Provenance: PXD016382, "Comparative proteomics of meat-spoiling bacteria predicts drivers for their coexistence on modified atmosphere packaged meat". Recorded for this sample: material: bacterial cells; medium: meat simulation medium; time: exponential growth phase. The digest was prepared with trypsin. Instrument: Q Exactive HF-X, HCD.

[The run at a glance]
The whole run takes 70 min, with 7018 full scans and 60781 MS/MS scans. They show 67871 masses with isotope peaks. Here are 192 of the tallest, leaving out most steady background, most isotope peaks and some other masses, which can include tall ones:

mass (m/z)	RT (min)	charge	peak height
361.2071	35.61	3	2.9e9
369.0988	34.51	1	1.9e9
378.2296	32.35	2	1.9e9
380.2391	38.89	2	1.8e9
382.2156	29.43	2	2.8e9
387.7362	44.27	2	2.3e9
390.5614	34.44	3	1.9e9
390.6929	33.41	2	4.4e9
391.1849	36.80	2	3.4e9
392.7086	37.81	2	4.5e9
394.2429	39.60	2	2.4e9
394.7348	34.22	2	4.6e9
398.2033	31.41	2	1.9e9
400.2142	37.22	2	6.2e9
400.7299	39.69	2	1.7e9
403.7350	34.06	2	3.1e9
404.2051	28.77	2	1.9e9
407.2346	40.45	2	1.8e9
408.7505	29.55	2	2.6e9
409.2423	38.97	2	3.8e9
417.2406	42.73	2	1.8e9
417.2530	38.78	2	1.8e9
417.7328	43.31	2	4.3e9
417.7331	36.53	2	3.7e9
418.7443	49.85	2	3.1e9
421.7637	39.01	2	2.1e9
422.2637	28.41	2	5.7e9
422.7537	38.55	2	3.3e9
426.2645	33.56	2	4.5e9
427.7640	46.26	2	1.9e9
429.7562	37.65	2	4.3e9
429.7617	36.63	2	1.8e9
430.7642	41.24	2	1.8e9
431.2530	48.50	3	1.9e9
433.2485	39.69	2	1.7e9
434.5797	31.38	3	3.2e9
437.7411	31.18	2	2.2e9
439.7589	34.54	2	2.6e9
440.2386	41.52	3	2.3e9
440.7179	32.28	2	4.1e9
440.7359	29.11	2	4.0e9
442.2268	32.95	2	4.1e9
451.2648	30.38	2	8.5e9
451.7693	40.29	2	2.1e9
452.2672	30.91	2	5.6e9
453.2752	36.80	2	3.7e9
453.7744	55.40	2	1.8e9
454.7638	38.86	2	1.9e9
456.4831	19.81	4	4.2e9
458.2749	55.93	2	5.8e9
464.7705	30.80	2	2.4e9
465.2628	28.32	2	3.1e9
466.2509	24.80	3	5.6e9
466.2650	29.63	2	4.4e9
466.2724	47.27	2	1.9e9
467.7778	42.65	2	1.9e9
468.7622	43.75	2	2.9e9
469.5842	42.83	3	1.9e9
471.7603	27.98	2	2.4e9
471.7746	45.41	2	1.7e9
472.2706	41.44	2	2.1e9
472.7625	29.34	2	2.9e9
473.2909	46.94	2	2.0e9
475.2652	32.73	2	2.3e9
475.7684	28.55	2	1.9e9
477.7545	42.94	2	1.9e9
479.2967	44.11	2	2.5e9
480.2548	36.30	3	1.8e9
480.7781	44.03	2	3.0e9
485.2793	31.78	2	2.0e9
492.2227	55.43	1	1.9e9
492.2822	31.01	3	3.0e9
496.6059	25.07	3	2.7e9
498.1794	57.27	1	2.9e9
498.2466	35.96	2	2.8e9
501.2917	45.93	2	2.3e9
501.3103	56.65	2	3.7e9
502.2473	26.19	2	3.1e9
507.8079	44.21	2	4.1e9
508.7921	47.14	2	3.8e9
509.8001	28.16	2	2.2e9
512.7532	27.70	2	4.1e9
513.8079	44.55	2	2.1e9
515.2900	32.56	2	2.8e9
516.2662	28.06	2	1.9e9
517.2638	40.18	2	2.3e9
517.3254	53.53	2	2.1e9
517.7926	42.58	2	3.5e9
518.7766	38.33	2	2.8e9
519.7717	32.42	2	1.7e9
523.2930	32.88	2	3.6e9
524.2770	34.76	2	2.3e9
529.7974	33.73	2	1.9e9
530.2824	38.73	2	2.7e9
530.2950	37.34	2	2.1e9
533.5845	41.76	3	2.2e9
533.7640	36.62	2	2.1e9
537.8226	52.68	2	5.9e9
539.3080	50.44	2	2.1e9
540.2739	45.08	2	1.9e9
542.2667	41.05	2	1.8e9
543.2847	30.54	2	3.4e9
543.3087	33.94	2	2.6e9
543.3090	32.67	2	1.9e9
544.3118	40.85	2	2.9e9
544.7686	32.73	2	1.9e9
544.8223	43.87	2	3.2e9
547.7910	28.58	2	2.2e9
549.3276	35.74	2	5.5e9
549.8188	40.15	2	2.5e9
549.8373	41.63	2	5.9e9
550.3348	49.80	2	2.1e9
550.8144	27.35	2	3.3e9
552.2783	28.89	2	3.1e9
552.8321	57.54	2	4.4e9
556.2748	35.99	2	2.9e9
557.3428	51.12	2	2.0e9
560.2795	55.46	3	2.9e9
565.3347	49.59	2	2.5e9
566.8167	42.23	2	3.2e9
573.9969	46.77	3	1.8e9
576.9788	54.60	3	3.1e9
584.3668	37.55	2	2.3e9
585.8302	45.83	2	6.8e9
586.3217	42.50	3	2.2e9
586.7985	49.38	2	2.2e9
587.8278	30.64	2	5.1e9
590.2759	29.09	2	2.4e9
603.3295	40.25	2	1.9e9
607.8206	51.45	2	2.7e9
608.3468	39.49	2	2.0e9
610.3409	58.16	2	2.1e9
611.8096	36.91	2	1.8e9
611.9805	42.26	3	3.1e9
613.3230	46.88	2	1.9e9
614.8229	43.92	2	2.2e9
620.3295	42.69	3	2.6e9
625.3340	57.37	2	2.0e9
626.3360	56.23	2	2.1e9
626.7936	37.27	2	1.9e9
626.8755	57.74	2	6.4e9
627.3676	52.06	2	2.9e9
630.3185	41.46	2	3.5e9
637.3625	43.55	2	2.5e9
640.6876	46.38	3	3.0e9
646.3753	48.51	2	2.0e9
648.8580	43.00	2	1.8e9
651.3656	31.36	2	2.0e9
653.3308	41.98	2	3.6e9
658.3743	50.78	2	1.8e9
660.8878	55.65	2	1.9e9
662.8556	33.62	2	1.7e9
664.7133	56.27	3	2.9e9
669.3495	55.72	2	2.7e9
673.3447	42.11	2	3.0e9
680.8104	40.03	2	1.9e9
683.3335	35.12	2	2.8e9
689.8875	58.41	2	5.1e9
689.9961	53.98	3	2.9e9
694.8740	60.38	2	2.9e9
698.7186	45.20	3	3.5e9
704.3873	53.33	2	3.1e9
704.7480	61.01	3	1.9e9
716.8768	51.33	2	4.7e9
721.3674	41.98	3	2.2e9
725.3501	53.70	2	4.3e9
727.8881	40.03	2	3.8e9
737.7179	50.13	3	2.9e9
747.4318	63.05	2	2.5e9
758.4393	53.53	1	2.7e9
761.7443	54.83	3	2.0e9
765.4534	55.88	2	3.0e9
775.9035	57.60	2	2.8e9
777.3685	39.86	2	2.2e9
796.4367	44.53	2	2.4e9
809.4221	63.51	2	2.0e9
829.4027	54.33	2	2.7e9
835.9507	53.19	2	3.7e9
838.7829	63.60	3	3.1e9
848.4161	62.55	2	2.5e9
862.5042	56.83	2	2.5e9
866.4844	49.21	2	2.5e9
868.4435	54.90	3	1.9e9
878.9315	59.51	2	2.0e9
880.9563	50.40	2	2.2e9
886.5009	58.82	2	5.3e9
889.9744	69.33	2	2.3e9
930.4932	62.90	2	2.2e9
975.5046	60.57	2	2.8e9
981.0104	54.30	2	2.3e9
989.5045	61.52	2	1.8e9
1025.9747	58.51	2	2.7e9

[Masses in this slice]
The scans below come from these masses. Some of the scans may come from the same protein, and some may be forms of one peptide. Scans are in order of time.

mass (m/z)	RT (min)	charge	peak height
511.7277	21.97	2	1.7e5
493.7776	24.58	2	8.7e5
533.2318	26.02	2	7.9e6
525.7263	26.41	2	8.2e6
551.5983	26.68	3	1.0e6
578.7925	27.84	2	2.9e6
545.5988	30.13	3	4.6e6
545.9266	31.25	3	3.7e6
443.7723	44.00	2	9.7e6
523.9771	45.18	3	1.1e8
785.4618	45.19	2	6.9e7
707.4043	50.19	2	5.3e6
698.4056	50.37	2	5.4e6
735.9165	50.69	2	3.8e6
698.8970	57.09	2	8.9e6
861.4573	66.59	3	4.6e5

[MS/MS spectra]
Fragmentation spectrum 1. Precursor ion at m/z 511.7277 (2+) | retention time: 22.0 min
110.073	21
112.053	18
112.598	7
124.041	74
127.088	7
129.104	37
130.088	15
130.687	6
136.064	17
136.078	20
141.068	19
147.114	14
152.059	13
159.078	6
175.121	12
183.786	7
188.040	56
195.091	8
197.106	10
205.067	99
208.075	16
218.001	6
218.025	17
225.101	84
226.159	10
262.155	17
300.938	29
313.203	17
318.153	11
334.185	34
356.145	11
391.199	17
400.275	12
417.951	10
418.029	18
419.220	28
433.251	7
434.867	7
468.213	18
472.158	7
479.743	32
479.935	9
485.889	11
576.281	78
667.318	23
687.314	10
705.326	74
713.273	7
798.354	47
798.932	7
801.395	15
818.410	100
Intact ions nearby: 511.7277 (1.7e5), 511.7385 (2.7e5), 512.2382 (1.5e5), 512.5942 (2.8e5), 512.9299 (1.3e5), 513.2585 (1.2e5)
Likeliest peptide: SHMGDANYK - 0.90
From: Chaperone protein DnaK (dnaK, A0AB35FWL2)
Peak labels: imm H = 110.073; y(1)-H2O = 129.104; y(1)-NH3 = 130.088; imm Y = 136.078; y(1) = 147.114; a(2) = 197.106; b(2) = 225.101; b(3) = 356.145; y(8)^2 = 468.213; y(6) = 667.318; b(7) = 713.273; y(7) = 798.354
Further peaks fit a co-eluting peptide: GM(ox)IEGQESR, charge 2, m/z 511.74; its peaks: y(1) = 175.121; b(2) = 205.067; y(2) = 262.155; b(3) = 318.153; y(3) = 391.199; y(5) = 576.281; y(6) = 705.326; y(7) = 818.410

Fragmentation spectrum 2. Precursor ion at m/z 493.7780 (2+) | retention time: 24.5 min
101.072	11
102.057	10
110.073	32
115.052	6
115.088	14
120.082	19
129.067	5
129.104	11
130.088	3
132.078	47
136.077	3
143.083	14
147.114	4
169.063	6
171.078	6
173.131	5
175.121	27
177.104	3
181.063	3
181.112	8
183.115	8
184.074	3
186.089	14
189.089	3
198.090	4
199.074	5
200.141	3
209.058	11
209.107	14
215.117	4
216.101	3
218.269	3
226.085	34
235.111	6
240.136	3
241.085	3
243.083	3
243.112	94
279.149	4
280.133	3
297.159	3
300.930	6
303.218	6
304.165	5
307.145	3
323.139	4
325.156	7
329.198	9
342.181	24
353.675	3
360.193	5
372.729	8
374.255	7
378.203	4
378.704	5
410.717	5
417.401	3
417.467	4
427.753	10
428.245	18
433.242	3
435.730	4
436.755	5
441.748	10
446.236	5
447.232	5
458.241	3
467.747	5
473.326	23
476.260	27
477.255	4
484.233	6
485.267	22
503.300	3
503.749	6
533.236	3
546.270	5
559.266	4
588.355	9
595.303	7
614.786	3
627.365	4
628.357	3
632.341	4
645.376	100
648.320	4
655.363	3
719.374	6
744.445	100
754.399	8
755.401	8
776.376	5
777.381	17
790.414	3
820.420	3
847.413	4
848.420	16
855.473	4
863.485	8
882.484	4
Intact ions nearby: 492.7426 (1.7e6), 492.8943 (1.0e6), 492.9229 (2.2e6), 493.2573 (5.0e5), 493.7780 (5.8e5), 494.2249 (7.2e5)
Likeliest peptide: NQVGDVAKR - 0.99
From: Chaperone protein DnaK (dnaK, A0AB35FWL2)
Peak labels: imm Q = 101.072; y(1) = 175.121; internal AK = 200.141; a(2) = 215.117; b(2)-NH3 = 226.085; b(2) = 243.112; y(2) = 303.218; b(3)-NH3 = 325.156; b(3) = 342.181; y(7)^2 = 372.729; y(3) = 374.255; y(8)-H2O^2 = 427.753; y(8)-NH3^2 = 428.245; y(8)^2 = 436.755; y(4) = 473.326; p-NH3^2 = 485.267; y(5) = 588.355; y(6)-H2O = 627.365; y(6) = 645.376; y(7) = 744.445; y(8)-NH3 = 855.473

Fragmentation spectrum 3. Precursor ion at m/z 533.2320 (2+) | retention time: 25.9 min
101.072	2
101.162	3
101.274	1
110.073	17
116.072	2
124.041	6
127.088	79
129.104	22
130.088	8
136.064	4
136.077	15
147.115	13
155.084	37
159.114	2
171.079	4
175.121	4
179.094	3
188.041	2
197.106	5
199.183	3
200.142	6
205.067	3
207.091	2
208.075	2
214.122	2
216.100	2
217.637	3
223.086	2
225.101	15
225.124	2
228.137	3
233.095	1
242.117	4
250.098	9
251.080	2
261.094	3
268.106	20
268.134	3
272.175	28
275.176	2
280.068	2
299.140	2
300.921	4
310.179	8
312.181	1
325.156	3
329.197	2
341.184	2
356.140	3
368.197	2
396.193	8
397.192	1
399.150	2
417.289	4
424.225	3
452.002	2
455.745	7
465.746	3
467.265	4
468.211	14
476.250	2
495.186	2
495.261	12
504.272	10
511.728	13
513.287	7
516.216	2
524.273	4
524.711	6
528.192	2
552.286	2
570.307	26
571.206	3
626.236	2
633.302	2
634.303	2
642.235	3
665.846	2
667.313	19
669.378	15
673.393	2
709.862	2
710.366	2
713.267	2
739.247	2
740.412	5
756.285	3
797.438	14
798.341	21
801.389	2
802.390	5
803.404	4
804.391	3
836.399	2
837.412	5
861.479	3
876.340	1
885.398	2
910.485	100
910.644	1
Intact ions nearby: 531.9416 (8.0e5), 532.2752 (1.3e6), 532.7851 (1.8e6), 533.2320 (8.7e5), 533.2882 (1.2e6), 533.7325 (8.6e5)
Compared with scan 1, the neutral mass is about 43.01 Da heavier. Recurring here: scan 1's y(1), y(6), y(7) and y(8)^2. Moved by the same mass: scan 1's b(2) to 268.106, b(3) to 399.150, b(7) to 756.285.
Likeliest peptide: (carb)-SHMGDANYK - 0.85
From: Chaperone protein DnaK (dnaK, A0AB35FWL2)
Peak labels: imm H = 110.073; y(1)-H2O = 129.104; y(1)-NH3 = 130.088; imm Y = 136.077; y(1) = 147.115; b(2)-H2O = 250.098; b(2) = 268.106; y(2) = 310.179; y(6)-H2O^2 = 325.156; b(3) = 399.150; y(3) = 424.225; y(8)^2 = 468.211; y(4) = 495.261; p-NH3^2 = 524.711; b(5) = 571.206; b(6) = 642.235; y(6) = 667.313; b(7)-NH3 = 739.247; b(7) = 756.285; y(7) = 798.341

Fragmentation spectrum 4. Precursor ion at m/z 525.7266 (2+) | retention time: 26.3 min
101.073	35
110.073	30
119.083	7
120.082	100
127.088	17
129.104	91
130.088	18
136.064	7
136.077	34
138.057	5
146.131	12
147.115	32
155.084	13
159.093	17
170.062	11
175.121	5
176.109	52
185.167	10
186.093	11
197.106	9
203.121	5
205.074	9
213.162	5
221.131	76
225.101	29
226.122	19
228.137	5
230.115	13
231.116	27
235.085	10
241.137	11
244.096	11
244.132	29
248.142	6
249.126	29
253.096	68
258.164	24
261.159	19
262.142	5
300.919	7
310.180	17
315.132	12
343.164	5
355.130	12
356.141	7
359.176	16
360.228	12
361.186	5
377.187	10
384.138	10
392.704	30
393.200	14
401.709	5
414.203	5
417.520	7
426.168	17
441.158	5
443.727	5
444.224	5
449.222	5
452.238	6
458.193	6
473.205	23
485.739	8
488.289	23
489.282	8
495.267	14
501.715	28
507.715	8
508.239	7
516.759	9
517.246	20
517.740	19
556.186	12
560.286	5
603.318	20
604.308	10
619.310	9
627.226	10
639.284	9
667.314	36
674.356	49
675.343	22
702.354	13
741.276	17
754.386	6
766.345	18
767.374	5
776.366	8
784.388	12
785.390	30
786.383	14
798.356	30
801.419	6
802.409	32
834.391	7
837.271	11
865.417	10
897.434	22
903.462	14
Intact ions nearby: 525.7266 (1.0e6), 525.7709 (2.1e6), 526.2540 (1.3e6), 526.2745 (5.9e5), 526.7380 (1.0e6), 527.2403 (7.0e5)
Against scan 1, this peptide measures about 28.00 Da heavier. Shared peaks include scan 1's y(1), y(6) and y(7). Moved by the same mass: that scan's b(2) to 253.096, b(3) to 384.138, b(7) to 741.276.
Likeliest peptide: S(fo)HMGDANYK - 0.50 or (fo)-SHMGDANYK - 0.40
The doubt is over which residue is modified.
From: Chaperone protein DnaK (dnaK, A0AB35FWL2)
Peak labels, taking the likeliest candidate: imm H = 110.073; y(1)-H2O = 129.104; y(1)-NH3 = 130.088; imm Y = 136.077; y(1) = 147.115; a(2) = 225.101; b(2)-H2O = 235.085; internal GDA = 244.096; b(2) = 253.096; y(2) = 310.180; a(3) = 356.141; b(3) = 384.138; b(4) = 441.158; y(4) = 495.267; b(5) = 556.186; b(6) = 627.226; y(6) = 667.314; b(7) = 741.276; y(7) = 798.356

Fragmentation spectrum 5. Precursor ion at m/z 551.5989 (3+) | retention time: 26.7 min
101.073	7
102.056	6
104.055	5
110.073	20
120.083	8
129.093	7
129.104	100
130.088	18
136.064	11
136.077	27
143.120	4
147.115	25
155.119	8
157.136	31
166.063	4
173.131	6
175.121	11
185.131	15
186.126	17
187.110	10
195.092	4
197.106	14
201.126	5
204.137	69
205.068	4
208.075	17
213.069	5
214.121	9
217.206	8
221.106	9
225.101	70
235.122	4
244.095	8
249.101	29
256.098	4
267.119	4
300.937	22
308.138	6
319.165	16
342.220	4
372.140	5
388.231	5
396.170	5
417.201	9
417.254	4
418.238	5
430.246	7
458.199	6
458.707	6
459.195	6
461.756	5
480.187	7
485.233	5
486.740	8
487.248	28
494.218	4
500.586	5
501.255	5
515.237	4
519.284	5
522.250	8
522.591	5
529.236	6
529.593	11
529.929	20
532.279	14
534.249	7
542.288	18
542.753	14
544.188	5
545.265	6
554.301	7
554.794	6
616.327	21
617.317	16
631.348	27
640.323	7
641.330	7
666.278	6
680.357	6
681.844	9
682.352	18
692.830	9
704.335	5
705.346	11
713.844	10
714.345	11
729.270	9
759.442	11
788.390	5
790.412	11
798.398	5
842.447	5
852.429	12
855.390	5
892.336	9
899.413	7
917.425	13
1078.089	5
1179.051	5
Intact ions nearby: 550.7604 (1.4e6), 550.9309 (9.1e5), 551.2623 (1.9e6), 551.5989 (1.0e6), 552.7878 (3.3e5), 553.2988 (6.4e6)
Likeliest peptide: SHM(ox)GDANYKVNVDGK at M+2 - 0.99
From: Chaperone protein DnaK (dnaK, A0AB35FWL2)
Peak labels: imm M = 104.055; imm H = 110.073; y(1)-H2O = 129.104; y(1)-NH3 = 130.088; imm Y = 136.077; y(1) = 147.115; y(2)-H2O = 186.126; y(2)-NH3 = 187.110; a(2) = 197.106; y(2) = 204.137; b(2) = 225.101; internal GDA = 244.095; b(3)-CH4SO = 308.138; y(3) = 319.165; internal KVN = 342.220; b(3) = 372.140; y(4) = 418.238; y(8)^2 = 461.756; b(5)-CH4SO = 480.187; p-CH4SO^3 = 529.593; p-CH4SO^3 M+1 = 529.929; y(5) = 532.279; b(5) = 544.188; y(10)^2 = 554.301; y(6) = 631.348; y(12)^2 = 640.323; y(13)-CH4SO^2 = 681.844; y(13)^2 = 713.844; y(13)^2 M+1 = 714.345; b(7) = 729.270; y(7) = 759.442; b(8) = 892.336

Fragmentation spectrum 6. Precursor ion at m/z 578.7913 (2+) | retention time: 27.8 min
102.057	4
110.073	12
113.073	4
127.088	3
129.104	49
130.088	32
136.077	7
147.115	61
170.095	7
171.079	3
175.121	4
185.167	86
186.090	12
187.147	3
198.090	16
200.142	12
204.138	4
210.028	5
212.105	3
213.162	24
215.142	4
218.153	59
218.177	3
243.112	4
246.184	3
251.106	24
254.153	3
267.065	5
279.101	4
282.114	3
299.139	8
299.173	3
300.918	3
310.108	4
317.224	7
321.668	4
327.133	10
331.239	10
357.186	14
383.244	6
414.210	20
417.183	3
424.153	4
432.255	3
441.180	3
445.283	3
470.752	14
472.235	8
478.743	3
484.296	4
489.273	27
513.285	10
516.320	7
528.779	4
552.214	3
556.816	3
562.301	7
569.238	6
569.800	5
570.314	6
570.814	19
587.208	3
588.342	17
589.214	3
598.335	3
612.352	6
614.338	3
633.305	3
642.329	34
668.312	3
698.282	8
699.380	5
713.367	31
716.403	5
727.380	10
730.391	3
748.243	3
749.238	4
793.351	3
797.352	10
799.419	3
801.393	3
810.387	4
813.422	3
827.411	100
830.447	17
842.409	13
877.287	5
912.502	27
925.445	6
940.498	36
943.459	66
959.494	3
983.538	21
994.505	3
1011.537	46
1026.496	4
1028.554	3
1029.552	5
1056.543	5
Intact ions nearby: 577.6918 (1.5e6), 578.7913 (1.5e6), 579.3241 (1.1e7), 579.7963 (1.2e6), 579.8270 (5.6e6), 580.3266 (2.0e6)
Likeliest peptide: (+26)-NGENQVGDVAK - 0.80
From: Chaperone protein DnaK (dnaK, A0AB35FWL2), if the peptide is right
Peak labels: imm E = 102.057; a(1) = 113.073; y(1)-H2O = 129.104; y(1)-NH3 = 130.088; y(1) = 147.115; a(2) = 170.095; b(2) = 198.090; y(2)-H2O = 200.142; y(2) = 218.153; a(3) = 299.139; b(3)-NH3 = 310.108; y(3) = 317.224; b(3) = 327.133; b(4)-NH3 = 424.153; y(4) = 432.255; b(4) = 441.180; y(5) = 489.273; b(5)-NH3 = 552.214; b(5) = 569.238; y(6) = 588.342; b(6) = 668.312; y(7)-NH3 = 699.380; y(7) = 716.403; y(8)-NH3 = 813.422; y(8) = 830.447; y(9) = 959.494

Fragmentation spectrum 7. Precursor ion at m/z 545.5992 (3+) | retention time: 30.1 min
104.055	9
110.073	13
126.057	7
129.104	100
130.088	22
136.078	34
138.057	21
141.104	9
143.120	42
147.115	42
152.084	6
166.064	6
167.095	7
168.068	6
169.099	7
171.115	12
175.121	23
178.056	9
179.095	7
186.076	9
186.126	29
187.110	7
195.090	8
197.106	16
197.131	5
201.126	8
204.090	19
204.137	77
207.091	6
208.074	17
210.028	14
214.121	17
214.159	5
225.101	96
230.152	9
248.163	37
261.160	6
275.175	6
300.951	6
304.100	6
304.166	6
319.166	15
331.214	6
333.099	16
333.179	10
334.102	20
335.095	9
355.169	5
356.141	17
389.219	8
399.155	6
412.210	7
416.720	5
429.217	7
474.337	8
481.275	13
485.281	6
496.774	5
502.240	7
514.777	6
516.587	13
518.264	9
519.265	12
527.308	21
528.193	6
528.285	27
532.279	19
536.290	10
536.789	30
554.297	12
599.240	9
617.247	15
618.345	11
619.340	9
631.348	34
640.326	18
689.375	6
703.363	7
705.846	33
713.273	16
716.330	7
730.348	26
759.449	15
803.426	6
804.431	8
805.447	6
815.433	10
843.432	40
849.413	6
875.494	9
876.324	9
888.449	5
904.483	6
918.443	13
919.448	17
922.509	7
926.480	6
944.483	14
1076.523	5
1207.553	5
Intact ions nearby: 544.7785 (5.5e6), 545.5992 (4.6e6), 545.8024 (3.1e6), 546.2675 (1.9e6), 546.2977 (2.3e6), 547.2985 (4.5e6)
Compared with scan 1, this peptide measures about 612.33 Da heavier. Shared peaks include scan 1's b(2), b(3), b(7) and y(1).
Likeliest peptide: SHMGDANYKVNVDGK - 0.99
From: Chaperone protein DnaK (dnaK, A0AB35FWL2)
Peak labels: imm M = 104.055; imm H = 110.073; y(1)-H2O = 129.104; y(1)-NH3 = 130.088; imm Y = 136.078; y(1) = 147.115; y(2)-H2O = 186.126; y(2)-NH3 = 187.110; a(2) = 197.106; y(2) = 204.137; b(2)-H2O = 207.091; b(2) = 225.101; internal MGD = 304.100; y(3) = 319.166; b(3) = 356.141; y(14)^3 = 516.587; b(5) = 528.193; y(5) = 532.279; y(10)^2 = 554.297; b(6) = 599.240; y(6) = 631.348; y(12)^2 = 640.326; y(13)^2 = 705.846; b(7) = 713.273; b(13)^2 = 716.330; y(7) = 759.449; y(8) = 922.509
Further peaks fit a co-eluting peptide: ERTDDLITK, charge 2, m/z 545.80; its peaks: y(2) = 248.163; y(4) = 474.337; b(6) = 730.348; b(7) = 843.432; b(8) = 944.483

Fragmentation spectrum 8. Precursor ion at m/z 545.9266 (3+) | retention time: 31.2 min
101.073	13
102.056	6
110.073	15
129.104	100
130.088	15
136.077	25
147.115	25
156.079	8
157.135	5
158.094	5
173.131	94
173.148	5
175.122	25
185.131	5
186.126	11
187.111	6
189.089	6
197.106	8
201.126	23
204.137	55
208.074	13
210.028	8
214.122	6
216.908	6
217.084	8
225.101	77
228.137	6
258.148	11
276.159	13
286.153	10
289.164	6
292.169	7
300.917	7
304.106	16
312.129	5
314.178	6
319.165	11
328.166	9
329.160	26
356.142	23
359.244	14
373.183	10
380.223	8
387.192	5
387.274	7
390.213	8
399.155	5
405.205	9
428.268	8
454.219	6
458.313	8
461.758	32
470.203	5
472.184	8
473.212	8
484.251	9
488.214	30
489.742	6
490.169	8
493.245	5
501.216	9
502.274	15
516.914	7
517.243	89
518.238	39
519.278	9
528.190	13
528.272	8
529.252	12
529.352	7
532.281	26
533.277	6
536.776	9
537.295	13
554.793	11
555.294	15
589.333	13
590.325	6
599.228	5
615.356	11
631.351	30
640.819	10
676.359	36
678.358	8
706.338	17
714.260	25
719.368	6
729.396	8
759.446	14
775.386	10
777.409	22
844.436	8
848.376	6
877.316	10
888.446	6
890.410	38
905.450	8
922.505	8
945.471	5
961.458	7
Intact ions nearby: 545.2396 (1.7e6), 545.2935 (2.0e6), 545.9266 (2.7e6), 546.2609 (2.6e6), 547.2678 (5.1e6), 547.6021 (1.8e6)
Compared with scan 7, this peptide measures about 0.98 Da heavier. Shared peaks include scan 7's b(6), y(1), y(2), y(3), y(5), y(6), y(7) and y(8). Shifted by that mass, divided by the ion's charge: scan 7's b(7) to 714.260, y(10)^2 to 554.793, y(12)^2 to 640.819, y(13)^2 to 706.338, y(14)^3 to 516.914.
Likeliest peptide: SHMGDAN(deam)YKVNVDGK - 0.99
From: Chaperone protein DnaK (dnaK, A0AB35FWL2)
Peak labels: imm H = 110.073; y(1)-H2O = 129.104; y(1)-NH3 = 130.088; imm Y = 136.077; y(1) = 147.115; y(2)-H2O = 186.126; y(2)-NH3 = 187.111; a(2) = 197.106; y(2) = 204.137; b(2) = 225.101; y(3) = 319.165; b(3) = 356.142; y(7)^2 = 380.223; y(8)^2 = 461.758; y(14)^3 = 516.914; y(9)^2 = 519.278; b(5) = 528.190; y(5) = 532.281; y(10)^2 = 554.793; y(10)^2 M+1 = 555.294; b(6) = 599.228; y(6) = 631.351; y(12)^2 = 640.819; y(13)^2 = 706.338; b(7) = 714.260; y(7) = 759.446; b(8) = 877.316; y(8) = 922.505

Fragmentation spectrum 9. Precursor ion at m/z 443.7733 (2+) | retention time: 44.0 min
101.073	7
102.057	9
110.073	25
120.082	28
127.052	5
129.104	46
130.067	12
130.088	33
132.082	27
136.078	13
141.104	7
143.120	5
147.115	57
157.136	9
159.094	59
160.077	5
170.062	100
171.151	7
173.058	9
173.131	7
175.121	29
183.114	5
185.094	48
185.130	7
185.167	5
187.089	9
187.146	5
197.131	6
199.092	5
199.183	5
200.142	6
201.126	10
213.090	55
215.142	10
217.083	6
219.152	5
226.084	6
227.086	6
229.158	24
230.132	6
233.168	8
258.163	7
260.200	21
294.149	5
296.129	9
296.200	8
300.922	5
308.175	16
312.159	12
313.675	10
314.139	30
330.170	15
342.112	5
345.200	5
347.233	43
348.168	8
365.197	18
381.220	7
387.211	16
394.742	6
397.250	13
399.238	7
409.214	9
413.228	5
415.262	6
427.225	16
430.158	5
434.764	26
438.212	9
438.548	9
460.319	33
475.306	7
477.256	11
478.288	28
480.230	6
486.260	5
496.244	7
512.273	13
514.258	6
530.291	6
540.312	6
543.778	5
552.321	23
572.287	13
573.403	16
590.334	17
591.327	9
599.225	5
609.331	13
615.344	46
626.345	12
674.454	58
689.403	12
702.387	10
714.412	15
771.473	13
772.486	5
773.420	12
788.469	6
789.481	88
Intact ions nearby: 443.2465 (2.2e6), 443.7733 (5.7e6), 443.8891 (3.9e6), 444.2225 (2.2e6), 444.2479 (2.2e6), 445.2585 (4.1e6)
Likeliest peptide: PDTIISIK - 0.99
From: Chaperone protein DnaK (dnaK, A0AB35FWL2)
Peak labels: y(1)-H2O = 129.104; y(1)-NH3 = 130.088; y(1) = 147.115; a(2) = 185.094; b(2) = 213.090; y(2) = 260.200; b(3)-H2O = 296.129; internal DTI-H2O = 312.159; b(3) = 314.139; internal DTI = 330.170; y(3) = 347.233; b(4)-H2O = 409.214; internal TIIS = 415.262; b(4) = 427.225; p-H2O^2 = 434.764; y(4) = 460.319; b(5) = 540.312; y(5) = 573.403; b(6)-H2O = 609.331; y(6) = 674.454; y(7)-H2O = 771.473; y(7) = 789.481

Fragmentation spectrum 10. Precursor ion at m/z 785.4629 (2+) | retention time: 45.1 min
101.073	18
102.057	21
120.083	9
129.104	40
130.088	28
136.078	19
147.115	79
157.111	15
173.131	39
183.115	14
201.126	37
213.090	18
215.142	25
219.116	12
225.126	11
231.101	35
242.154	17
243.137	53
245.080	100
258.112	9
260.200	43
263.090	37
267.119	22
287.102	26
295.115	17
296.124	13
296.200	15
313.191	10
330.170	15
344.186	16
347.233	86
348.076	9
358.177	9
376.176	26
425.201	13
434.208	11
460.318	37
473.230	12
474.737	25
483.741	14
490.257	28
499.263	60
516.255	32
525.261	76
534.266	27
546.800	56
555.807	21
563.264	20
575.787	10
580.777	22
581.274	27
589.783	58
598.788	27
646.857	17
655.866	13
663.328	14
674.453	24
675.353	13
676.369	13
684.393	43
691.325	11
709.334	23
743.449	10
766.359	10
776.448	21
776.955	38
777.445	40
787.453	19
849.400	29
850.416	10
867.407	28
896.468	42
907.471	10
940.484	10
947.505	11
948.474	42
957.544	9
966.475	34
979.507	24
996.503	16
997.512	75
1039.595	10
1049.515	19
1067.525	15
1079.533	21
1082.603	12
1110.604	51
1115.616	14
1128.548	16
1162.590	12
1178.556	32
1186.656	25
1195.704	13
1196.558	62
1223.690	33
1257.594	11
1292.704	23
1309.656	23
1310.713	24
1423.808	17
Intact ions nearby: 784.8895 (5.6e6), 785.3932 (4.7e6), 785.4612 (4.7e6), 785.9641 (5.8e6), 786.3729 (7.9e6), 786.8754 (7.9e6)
Against scan 9, the neutral mass is about 683.38 Da heavier. The peaks in common include that scan's y(1), y(2), y(3), y(4) and y(6). Moved by the same mass: scan 9's b(2) to 896.468 (b(8) here), b(3) to 997.512 (b(9) here), b(4) to 1110.604 (b(10) here), b(5) to 1223.690 (b(11) here).
Likeliest peptide: RQAITNPDTIISIK - 0.90
From: Chaperone protein DnaK (dnaK, A0AB35FWL2)
Peak labels: imm Q = 101.073; y(1)-H2O = 129.104; y(1)-NH3 = 130.088; y(1) = 147.115; y(2) = 260.200; internal QAI = 313.191; internal DTI = 330.170; y(3) = 347.233; y(4) = 460.318; b(9)-H2O^2 = 490.257; b(9)^2 = 499.263; b(10)-H2O^2 = 546.800; b(10)^2 = 555.807; b(12)-H2O^2 = 646.857; b(12)^2 = 655.866; y(6) = 674.453; b(6) = 684.393; p-NH3^2 = 776.955; b(8) = 896.468; b(9)-H2O = 979.507; b(9) = 997.512; a(10) = 1082.603; b(10) = 1110.604; b(11) = 1223.690; b(12)-H2O = 1292.704; b(12) = 1310.713; b(13) = 1423.808
Further peaks fit a co-eluting peptide: EGGHTVGAGTVTEIED, charge 2, m/z 786.37; its peaks: y(2) = 263.090; y(3) = 376.176; b(6) = 581.274; b(8) = 709.334; b(9) = 766.359; b(10) = 867.407; b(11) = 966.475; b(12) = 1067.525; b(14) = 1309.656

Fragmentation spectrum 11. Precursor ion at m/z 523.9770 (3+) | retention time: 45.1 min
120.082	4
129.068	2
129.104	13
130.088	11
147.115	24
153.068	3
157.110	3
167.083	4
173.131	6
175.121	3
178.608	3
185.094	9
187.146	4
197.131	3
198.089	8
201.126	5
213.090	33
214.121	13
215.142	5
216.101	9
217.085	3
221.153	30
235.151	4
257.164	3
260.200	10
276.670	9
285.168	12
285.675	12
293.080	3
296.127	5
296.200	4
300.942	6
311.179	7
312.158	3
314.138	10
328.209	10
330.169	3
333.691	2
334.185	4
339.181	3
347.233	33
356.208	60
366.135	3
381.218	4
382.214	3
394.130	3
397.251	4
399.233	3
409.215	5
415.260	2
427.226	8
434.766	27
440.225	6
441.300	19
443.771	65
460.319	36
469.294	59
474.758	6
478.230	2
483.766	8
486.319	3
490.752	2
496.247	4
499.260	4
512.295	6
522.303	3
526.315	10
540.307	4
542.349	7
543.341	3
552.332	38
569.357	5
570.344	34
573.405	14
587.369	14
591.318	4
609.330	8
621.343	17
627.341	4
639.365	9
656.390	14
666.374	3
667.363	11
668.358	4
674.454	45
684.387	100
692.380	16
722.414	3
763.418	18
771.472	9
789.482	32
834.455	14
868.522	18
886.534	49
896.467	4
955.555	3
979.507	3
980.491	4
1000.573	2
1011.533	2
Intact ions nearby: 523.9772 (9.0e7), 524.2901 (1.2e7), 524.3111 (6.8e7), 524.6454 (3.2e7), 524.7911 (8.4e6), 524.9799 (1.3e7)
Same neutral mass as scan 10, at another charge and at about the same time. Shared peaks include scan 10's b(6), b(8), b(9)^2, y(1), y(2), y(3), y(4) and y(6).
Likeliest peptide: RQAITNPDTIISIK - 0.99
From: Chaperone protein DnaK (dnaK, A0AB35FWL2)
Peak labels: y(1)-H2O = 129.104; y(1)-NH3 = 130.088; y(1) = 147.115; internal IS-CO = 173.131; b(3)^2 = 178.608; internal PD-CO = 185.094; internal IT-CO = 187.146; internal IT-H2O = 197.131; internal TN-H2O = 198.089; internal IS = 201.126; internal PD = 213.090; internal IT = 215.142; internal TN = 216.101; internal DT = 217.085; b(4)^2 = 235.151; y(2) = 260.200; b(5)-H2O^2 = 276.670; b(2) = 285.168; b(5)^2 = 285.675; internal PDT-H2O = 296.127; internal DTI-H2O = 312.158; internal PDT = 314.138; internal DTI = 330.169; b(6)-H2O^2 = 333.691; b(6)-NH3^2 = 334.185; b(3)-NH3 = 339.181; y(3) = 347.233; b(3) = 356.208; internal TIIS = 415.260; internal PDTI = 427.226; y(8)-H2O^2 = 434.766; b(8)-NH3^2 = 440.225; a(4) = 441.300; y(8)^2 = 443.771; y(4) = 460.319; b(4) = 469.294; b(9)-NH3^2 = 490.752; b(9)^2 = 499.260; internal PDTII = 540.307; a(5) = 542.349; b(5)-H2O = 552.332; b(5) = 570.344; y(5) = 573.405; internal PDTIIS = 627.341; a(6) = 656.390; b(6)-H2O = 666.374; b(6)-NH3 = 667.363; y(6) = 674.454; b(6) = 684.387; y(7)-H2O = 771.472; y(7) = 789.482; y(8)-H2O = 868.522; y(8) = 886.534; b(8) = 896.467; b(9)-H2O = 979.507; b(9)-NH3 = 980.491; y(9) = 1000.573

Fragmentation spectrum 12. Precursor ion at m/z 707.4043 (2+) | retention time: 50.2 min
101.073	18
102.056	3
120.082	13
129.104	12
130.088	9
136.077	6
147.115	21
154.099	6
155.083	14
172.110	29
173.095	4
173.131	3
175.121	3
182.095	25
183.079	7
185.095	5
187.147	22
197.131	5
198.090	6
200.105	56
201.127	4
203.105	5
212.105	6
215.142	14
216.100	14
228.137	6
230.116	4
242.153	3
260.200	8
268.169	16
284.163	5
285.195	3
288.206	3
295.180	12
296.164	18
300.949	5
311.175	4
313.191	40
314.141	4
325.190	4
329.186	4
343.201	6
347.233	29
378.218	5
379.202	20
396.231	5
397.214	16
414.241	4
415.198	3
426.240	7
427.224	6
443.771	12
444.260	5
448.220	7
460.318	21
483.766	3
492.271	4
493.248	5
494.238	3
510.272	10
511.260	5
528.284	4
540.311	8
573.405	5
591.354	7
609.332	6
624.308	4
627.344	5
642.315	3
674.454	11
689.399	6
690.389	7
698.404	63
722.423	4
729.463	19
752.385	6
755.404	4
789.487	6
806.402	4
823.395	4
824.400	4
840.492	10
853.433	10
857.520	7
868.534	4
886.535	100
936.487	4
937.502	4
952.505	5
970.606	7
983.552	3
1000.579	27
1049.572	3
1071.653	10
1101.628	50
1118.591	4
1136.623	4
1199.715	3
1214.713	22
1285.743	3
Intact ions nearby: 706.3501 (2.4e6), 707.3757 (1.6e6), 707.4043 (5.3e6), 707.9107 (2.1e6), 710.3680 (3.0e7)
Relative to scan 11, the neutral mass is about 156.12 Da lighter. Shared peaks include scan 11's y(3), y(4), y(5), y(6), y(7), y(8), y(8)^2 and y(9). Moved by the same mass: scan 11's b(6) to 528.284 (b(5) here).
Likeliest peptide: QAITNPDTIISIK - 0.90
From: Chaperone protein DnaK (dnaK, A0AB35FWL2)
Peak labels: a(1) = 101.073; y(1)-H2O = 129.104; y(1)-NH3 = 130.088; y(1) = 147.115; a(2) = 172.110; internal IS-CO = 173.131; b(2)-H2O = 182.095; b(2)-NH3 = 183.079; internal IT-CO = 187.147; internal IT-H2O = 197.131; internal TN-H2O = 198.090; b(2) = 200.105; internal IS = 201.127; internal NP = 212.105; internal IT = 215.142; internal TN = 216.100; y(2) = 260.200; a(3) = 285.195; b(3)-H2O = 295.180; b(3)-NH3 = 296.164; internal ITN-H2O = 311.175; b(3) = 313.191; internal PDT = 314.141; internal ITN = 329.186; y(3) = 347.233; b(4)-H2O = 396.231; b(4)-NH3 = 397.214; b(4) = 414.241; internal ITNP = 426.240; internal PDTI = 427.224; y(8)^2 = 443.771; y(4) = 460.318; b(5)-H2O = 510.272; b(5)-NH3 = 511.260; b(5) = 528.284; internal PDTII = 540.311; y(5) = 573.405; internal PDTIIS = 627.344; y(6) = 674.454; p-H2O^2 = 698.404; y(7) = 789.487; y(8) = 886.535; b(9)-H2O = 936.487; y(9)-NH3 = 983.552; y(9) = 1000.579; b(10)-H2O = 1049.572; y(10) = 1101.628; y(11) = 1214.713; y(12) = 1285.743

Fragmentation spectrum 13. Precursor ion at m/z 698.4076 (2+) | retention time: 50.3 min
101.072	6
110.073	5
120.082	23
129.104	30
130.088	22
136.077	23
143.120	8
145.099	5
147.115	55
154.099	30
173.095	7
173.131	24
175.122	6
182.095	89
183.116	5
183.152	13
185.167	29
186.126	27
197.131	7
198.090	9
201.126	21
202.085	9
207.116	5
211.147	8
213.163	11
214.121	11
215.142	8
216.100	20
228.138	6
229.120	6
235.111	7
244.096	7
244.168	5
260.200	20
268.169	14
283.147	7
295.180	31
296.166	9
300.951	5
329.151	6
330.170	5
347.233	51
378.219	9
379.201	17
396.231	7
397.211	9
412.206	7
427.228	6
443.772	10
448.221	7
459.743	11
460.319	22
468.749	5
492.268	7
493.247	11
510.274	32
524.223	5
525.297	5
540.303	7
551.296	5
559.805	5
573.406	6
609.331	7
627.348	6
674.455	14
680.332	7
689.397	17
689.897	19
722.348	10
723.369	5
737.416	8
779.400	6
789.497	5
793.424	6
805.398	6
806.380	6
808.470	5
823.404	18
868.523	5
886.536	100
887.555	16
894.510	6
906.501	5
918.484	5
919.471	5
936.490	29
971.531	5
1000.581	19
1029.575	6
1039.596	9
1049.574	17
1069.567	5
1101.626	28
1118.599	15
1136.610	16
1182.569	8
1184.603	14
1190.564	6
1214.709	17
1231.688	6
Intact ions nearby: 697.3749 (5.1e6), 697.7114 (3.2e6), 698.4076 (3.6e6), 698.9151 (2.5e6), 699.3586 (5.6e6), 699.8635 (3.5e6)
Likeliest peptide: unknown

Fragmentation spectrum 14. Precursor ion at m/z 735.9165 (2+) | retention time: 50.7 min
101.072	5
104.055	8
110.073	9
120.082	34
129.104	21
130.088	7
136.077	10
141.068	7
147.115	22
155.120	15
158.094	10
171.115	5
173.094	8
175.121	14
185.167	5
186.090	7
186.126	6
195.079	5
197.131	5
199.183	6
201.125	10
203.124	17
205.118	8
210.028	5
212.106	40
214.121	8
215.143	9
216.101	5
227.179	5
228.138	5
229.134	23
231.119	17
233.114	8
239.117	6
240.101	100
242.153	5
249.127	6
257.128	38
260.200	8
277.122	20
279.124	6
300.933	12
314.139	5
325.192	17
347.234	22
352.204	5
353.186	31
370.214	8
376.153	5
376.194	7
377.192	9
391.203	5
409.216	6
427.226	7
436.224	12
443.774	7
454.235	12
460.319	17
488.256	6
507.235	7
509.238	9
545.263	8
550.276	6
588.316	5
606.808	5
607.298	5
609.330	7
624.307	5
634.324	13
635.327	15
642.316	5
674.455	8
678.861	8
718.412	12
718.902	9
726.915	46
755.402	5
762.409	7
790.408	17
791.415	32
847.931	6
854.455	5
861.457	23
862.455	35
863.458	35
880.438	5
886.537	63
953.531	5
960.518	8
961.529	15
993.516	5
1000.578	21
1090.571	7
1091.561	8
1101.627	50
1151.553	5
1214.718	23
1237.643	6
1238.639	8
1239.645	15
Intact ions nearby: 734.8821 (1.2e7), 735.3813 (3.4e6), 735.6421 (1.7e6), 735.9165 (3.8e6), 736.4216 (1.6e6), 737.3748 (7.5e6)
Likeliest peptide: (cam)-QAITNPDTIISIK - 0.45
From: Chaperone protein DnaK (dnaK, A0AB35FWL2), if the peptide is right
Peak labels: imm Q = 101.072; y(1)-H2O = 129.104; y(1)-NH3 = 130.088; y(1) = 147.115; a(1) = 158.094; b(1) = 186.090; internal IT-H2O = 197.131; internal II-CO = 199.183; internal IS = 201.125; internal NP = 212.106; internal IT = 215.143; internal TN = 216.101; internal II = 227.179; a(2) = 229.134; b(2)-H2O = 239.117; b(2)-NH3 = 240.101; b(2) = 257.128; y(2) = 260.200; internal PDT = 314.139; y(3) = 347.234; b(3)-H2O = 352.204; b(3)-NH3 = 353.186; b(3) = 370.214; internal PDTI = 427.226; y(8)^2 = 443.774; b(4)-NH3 = 454.235; y(4) = 460.319; y(6) = 674.455; p-H2O^2 = 726.915; y(8) = 886.537; b(9)-H2O = 993.516; y(9) = 1000.578; y(10) = 1101.627; y(11) = 1214.718

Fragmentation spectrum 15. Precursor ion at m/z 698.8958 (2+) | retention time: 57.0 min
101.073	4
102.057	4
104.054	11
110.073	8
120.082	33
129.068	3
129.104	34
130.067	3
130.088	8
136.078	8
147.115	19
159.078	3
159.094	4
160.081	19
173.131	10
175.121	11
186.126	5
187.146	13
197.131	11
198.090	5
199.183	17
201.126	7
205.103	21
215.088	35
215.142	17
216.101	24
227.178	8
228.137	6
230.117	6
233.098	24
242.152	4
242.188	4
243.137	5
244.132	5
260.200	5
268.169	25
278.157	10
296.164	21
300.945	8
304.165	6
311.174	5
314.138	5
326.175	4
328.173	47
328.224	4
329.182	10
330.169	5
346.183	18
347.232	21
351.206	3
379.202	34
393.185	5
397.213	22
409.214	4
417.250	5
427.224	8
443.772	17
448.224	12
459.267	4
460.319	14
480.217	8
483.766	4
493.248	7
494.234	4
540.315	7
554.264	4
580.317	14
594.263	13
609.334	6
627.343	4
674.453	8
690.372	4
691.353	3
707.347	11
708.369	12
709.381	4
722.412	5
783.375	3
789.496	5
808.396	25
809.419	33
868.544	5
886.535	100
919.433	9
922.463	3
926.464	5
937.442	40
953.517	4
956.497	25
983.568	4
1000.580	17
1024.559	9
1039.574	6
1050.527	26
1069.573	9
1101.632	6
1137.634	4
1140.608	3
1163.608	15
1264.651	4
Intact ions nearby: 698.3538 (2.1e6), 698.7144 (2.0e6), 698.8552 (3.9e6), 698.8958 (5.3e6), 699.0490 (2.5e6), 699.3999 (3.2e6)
Against scan 12, the neutral mass is about 17.02 Da lighter. Recurring here: scan 12's y(2), y(3), y(4), y(6), y(8), y(8)^2, y(9) and y(10).
Likeliest peptide: (pyro)-QAITNPDTIISIK - 0.99
From: Chaperone protein DnaK (dnaK, A0AB35FWL2)
Peak labels: imm Q = 101.073; y(1)-H2O = 129.104; y(1)-NH3 = 130.088; y(1) = 147.115; y(2)-H2O = 242.188; y(2) = 260.200; a(3) = 268.169; b(3)-H2O = 278.157; b(3) = 296.164; internal PDT = 314.138; internal TII = 328.224; internal DTI = 330.169; y(3) = 347.232; b(4)-H2O = 379.202; b(4) = 397.213; internal PDTI = 427.224; y(8)^2 = 443.772; y(4) = 460.319; b(5)-H2O = 493.248; b(5)-NH3 = 494.234; internal PDTIIS = 627.343; y(6) = 674.453; y(8) = 886.535; y(9) = 1000.580; y(10) = 1101.632
Further peaks fit a co-eluting peptide: MTLLETLNSDMK, charge 2, m/z 698.35; its peaks: b(2) = 233.098; b(3) = 346.183; y(3) = 393.185; b(4) = 459.267; y(4) = 480.217; y(5) = 594.263; y(6) = 707.347; y(7) = 808.396; y(8) = 937.442; y(9) = 1050.527; y(10) = 1163.608

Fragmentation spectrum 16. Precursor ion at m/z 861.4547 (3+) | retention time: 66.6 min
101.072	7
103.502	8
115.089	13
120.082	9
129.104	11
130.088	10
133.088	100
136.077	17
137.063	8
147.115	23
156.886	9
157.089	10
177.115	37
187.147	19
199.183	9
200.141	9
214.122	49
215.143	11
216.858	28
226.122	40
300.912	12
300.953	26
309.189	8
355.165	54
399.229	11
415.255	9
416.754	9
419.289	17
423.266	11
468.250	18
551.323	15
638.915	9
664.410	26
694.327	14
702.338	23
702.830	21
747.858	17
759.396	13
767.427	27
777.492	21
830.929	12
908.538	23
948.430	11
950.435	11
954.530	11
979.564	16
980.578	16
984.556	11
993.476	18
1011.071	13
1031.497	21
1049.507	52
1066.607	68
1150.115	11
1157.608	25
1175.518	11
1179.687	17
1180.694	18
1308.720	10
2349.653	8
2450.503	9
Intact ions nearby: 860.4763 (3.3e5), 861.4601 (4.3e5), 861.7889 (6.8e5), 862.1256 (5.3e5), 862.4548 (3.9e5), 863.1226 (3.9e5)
Likeliest peptide: VNVDGK(cam)DYTPQEISAMILQYIK - 0.40 or VNVDGKD(cam)YTPQEISAMILQYIK - 0.15 or VNVD(cam)GKDYTPQEISAMILQYIK - 0.15
The doubt is over which residue is modified.
From: Chaperone protein DnaK (dnaK, A0AB35FWL2), if the peptide is right
Peak labels, taking the likeliest candidate: imm Q = 101.072; y(1)-H2O = 129.104; y(1)-NH3 = 130.088; imm Y = 136.077; y(1) = 147.115; b(2) = 214.122; internal PQE = 355.165; y(3) = 423.266; internal PQEI = 468.250; y(4) = 551.323; y(5) = 664.410; b(12)^2 = 702.338; y(13)^2 = 767.427; y(6) = 777.492; y(7) = 908.538; b(8) = 948.430; y(8) = 979.564; b(9)-H2O = 1031.497; b(9) = 1049.507; y(9) = 1066.607; y(10) = 1179.687; y(10) M+1 = 1180.694; y(11) = 1308.720

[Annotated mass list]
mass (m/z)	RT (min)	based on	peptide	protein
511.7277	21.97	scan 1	SHMGDANYK	dnaK
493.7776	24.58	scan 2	NQVGDVAKR	dnaK
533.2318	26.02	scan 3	(carb)-SHMGDANYK	dnaK
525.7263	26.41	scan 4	S(fo)HMGDANYK (site uncertain)	dnaK
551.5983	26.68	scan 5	SHM(ox)GDANYKVNVDGK at M+2	dnaK
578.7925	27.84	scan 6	(+26)-NGENQVGDVAK (uncertain)	dnaK, if the peptide is right
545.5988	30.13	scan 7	SHMGDANYKVNVDGK	dnaK
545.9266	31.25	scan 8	SHMGDAN(deam)YKVNVDGK	dnaK
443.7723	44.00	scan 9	PDTIISIK	dnaK
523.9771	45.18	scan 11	RQAITNPDTIISIK	dnaK
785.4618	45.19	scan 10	RQAITNPDTIISIK	dnaK
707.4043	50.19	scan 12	QAITNPDTIISIK	dnaK
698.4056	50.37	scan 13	unknown	-
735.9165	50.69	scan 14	(cam)-QAITNPDTIISIK (only a guess)	dnaK, if the peptide is right
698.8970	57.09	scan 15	(pyro)-QAITNPDTIISIK	dnaK
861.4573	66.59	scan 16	VNVDGK(cam)DYTPQEISAMILQYIK (only a guess)	dnaK, if the peptide is right

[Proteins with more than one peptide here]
- Scans 1, 2, 3, 4, 5, 7, 8, 9, 10, 11, 12 and 15: 6 peptides of Chaperone protein DnaK (dnaK, A0AB35FWL2). These scans cover residues 47-83 of its 614 residues. Scans 6, 14 and 16 may belong here too.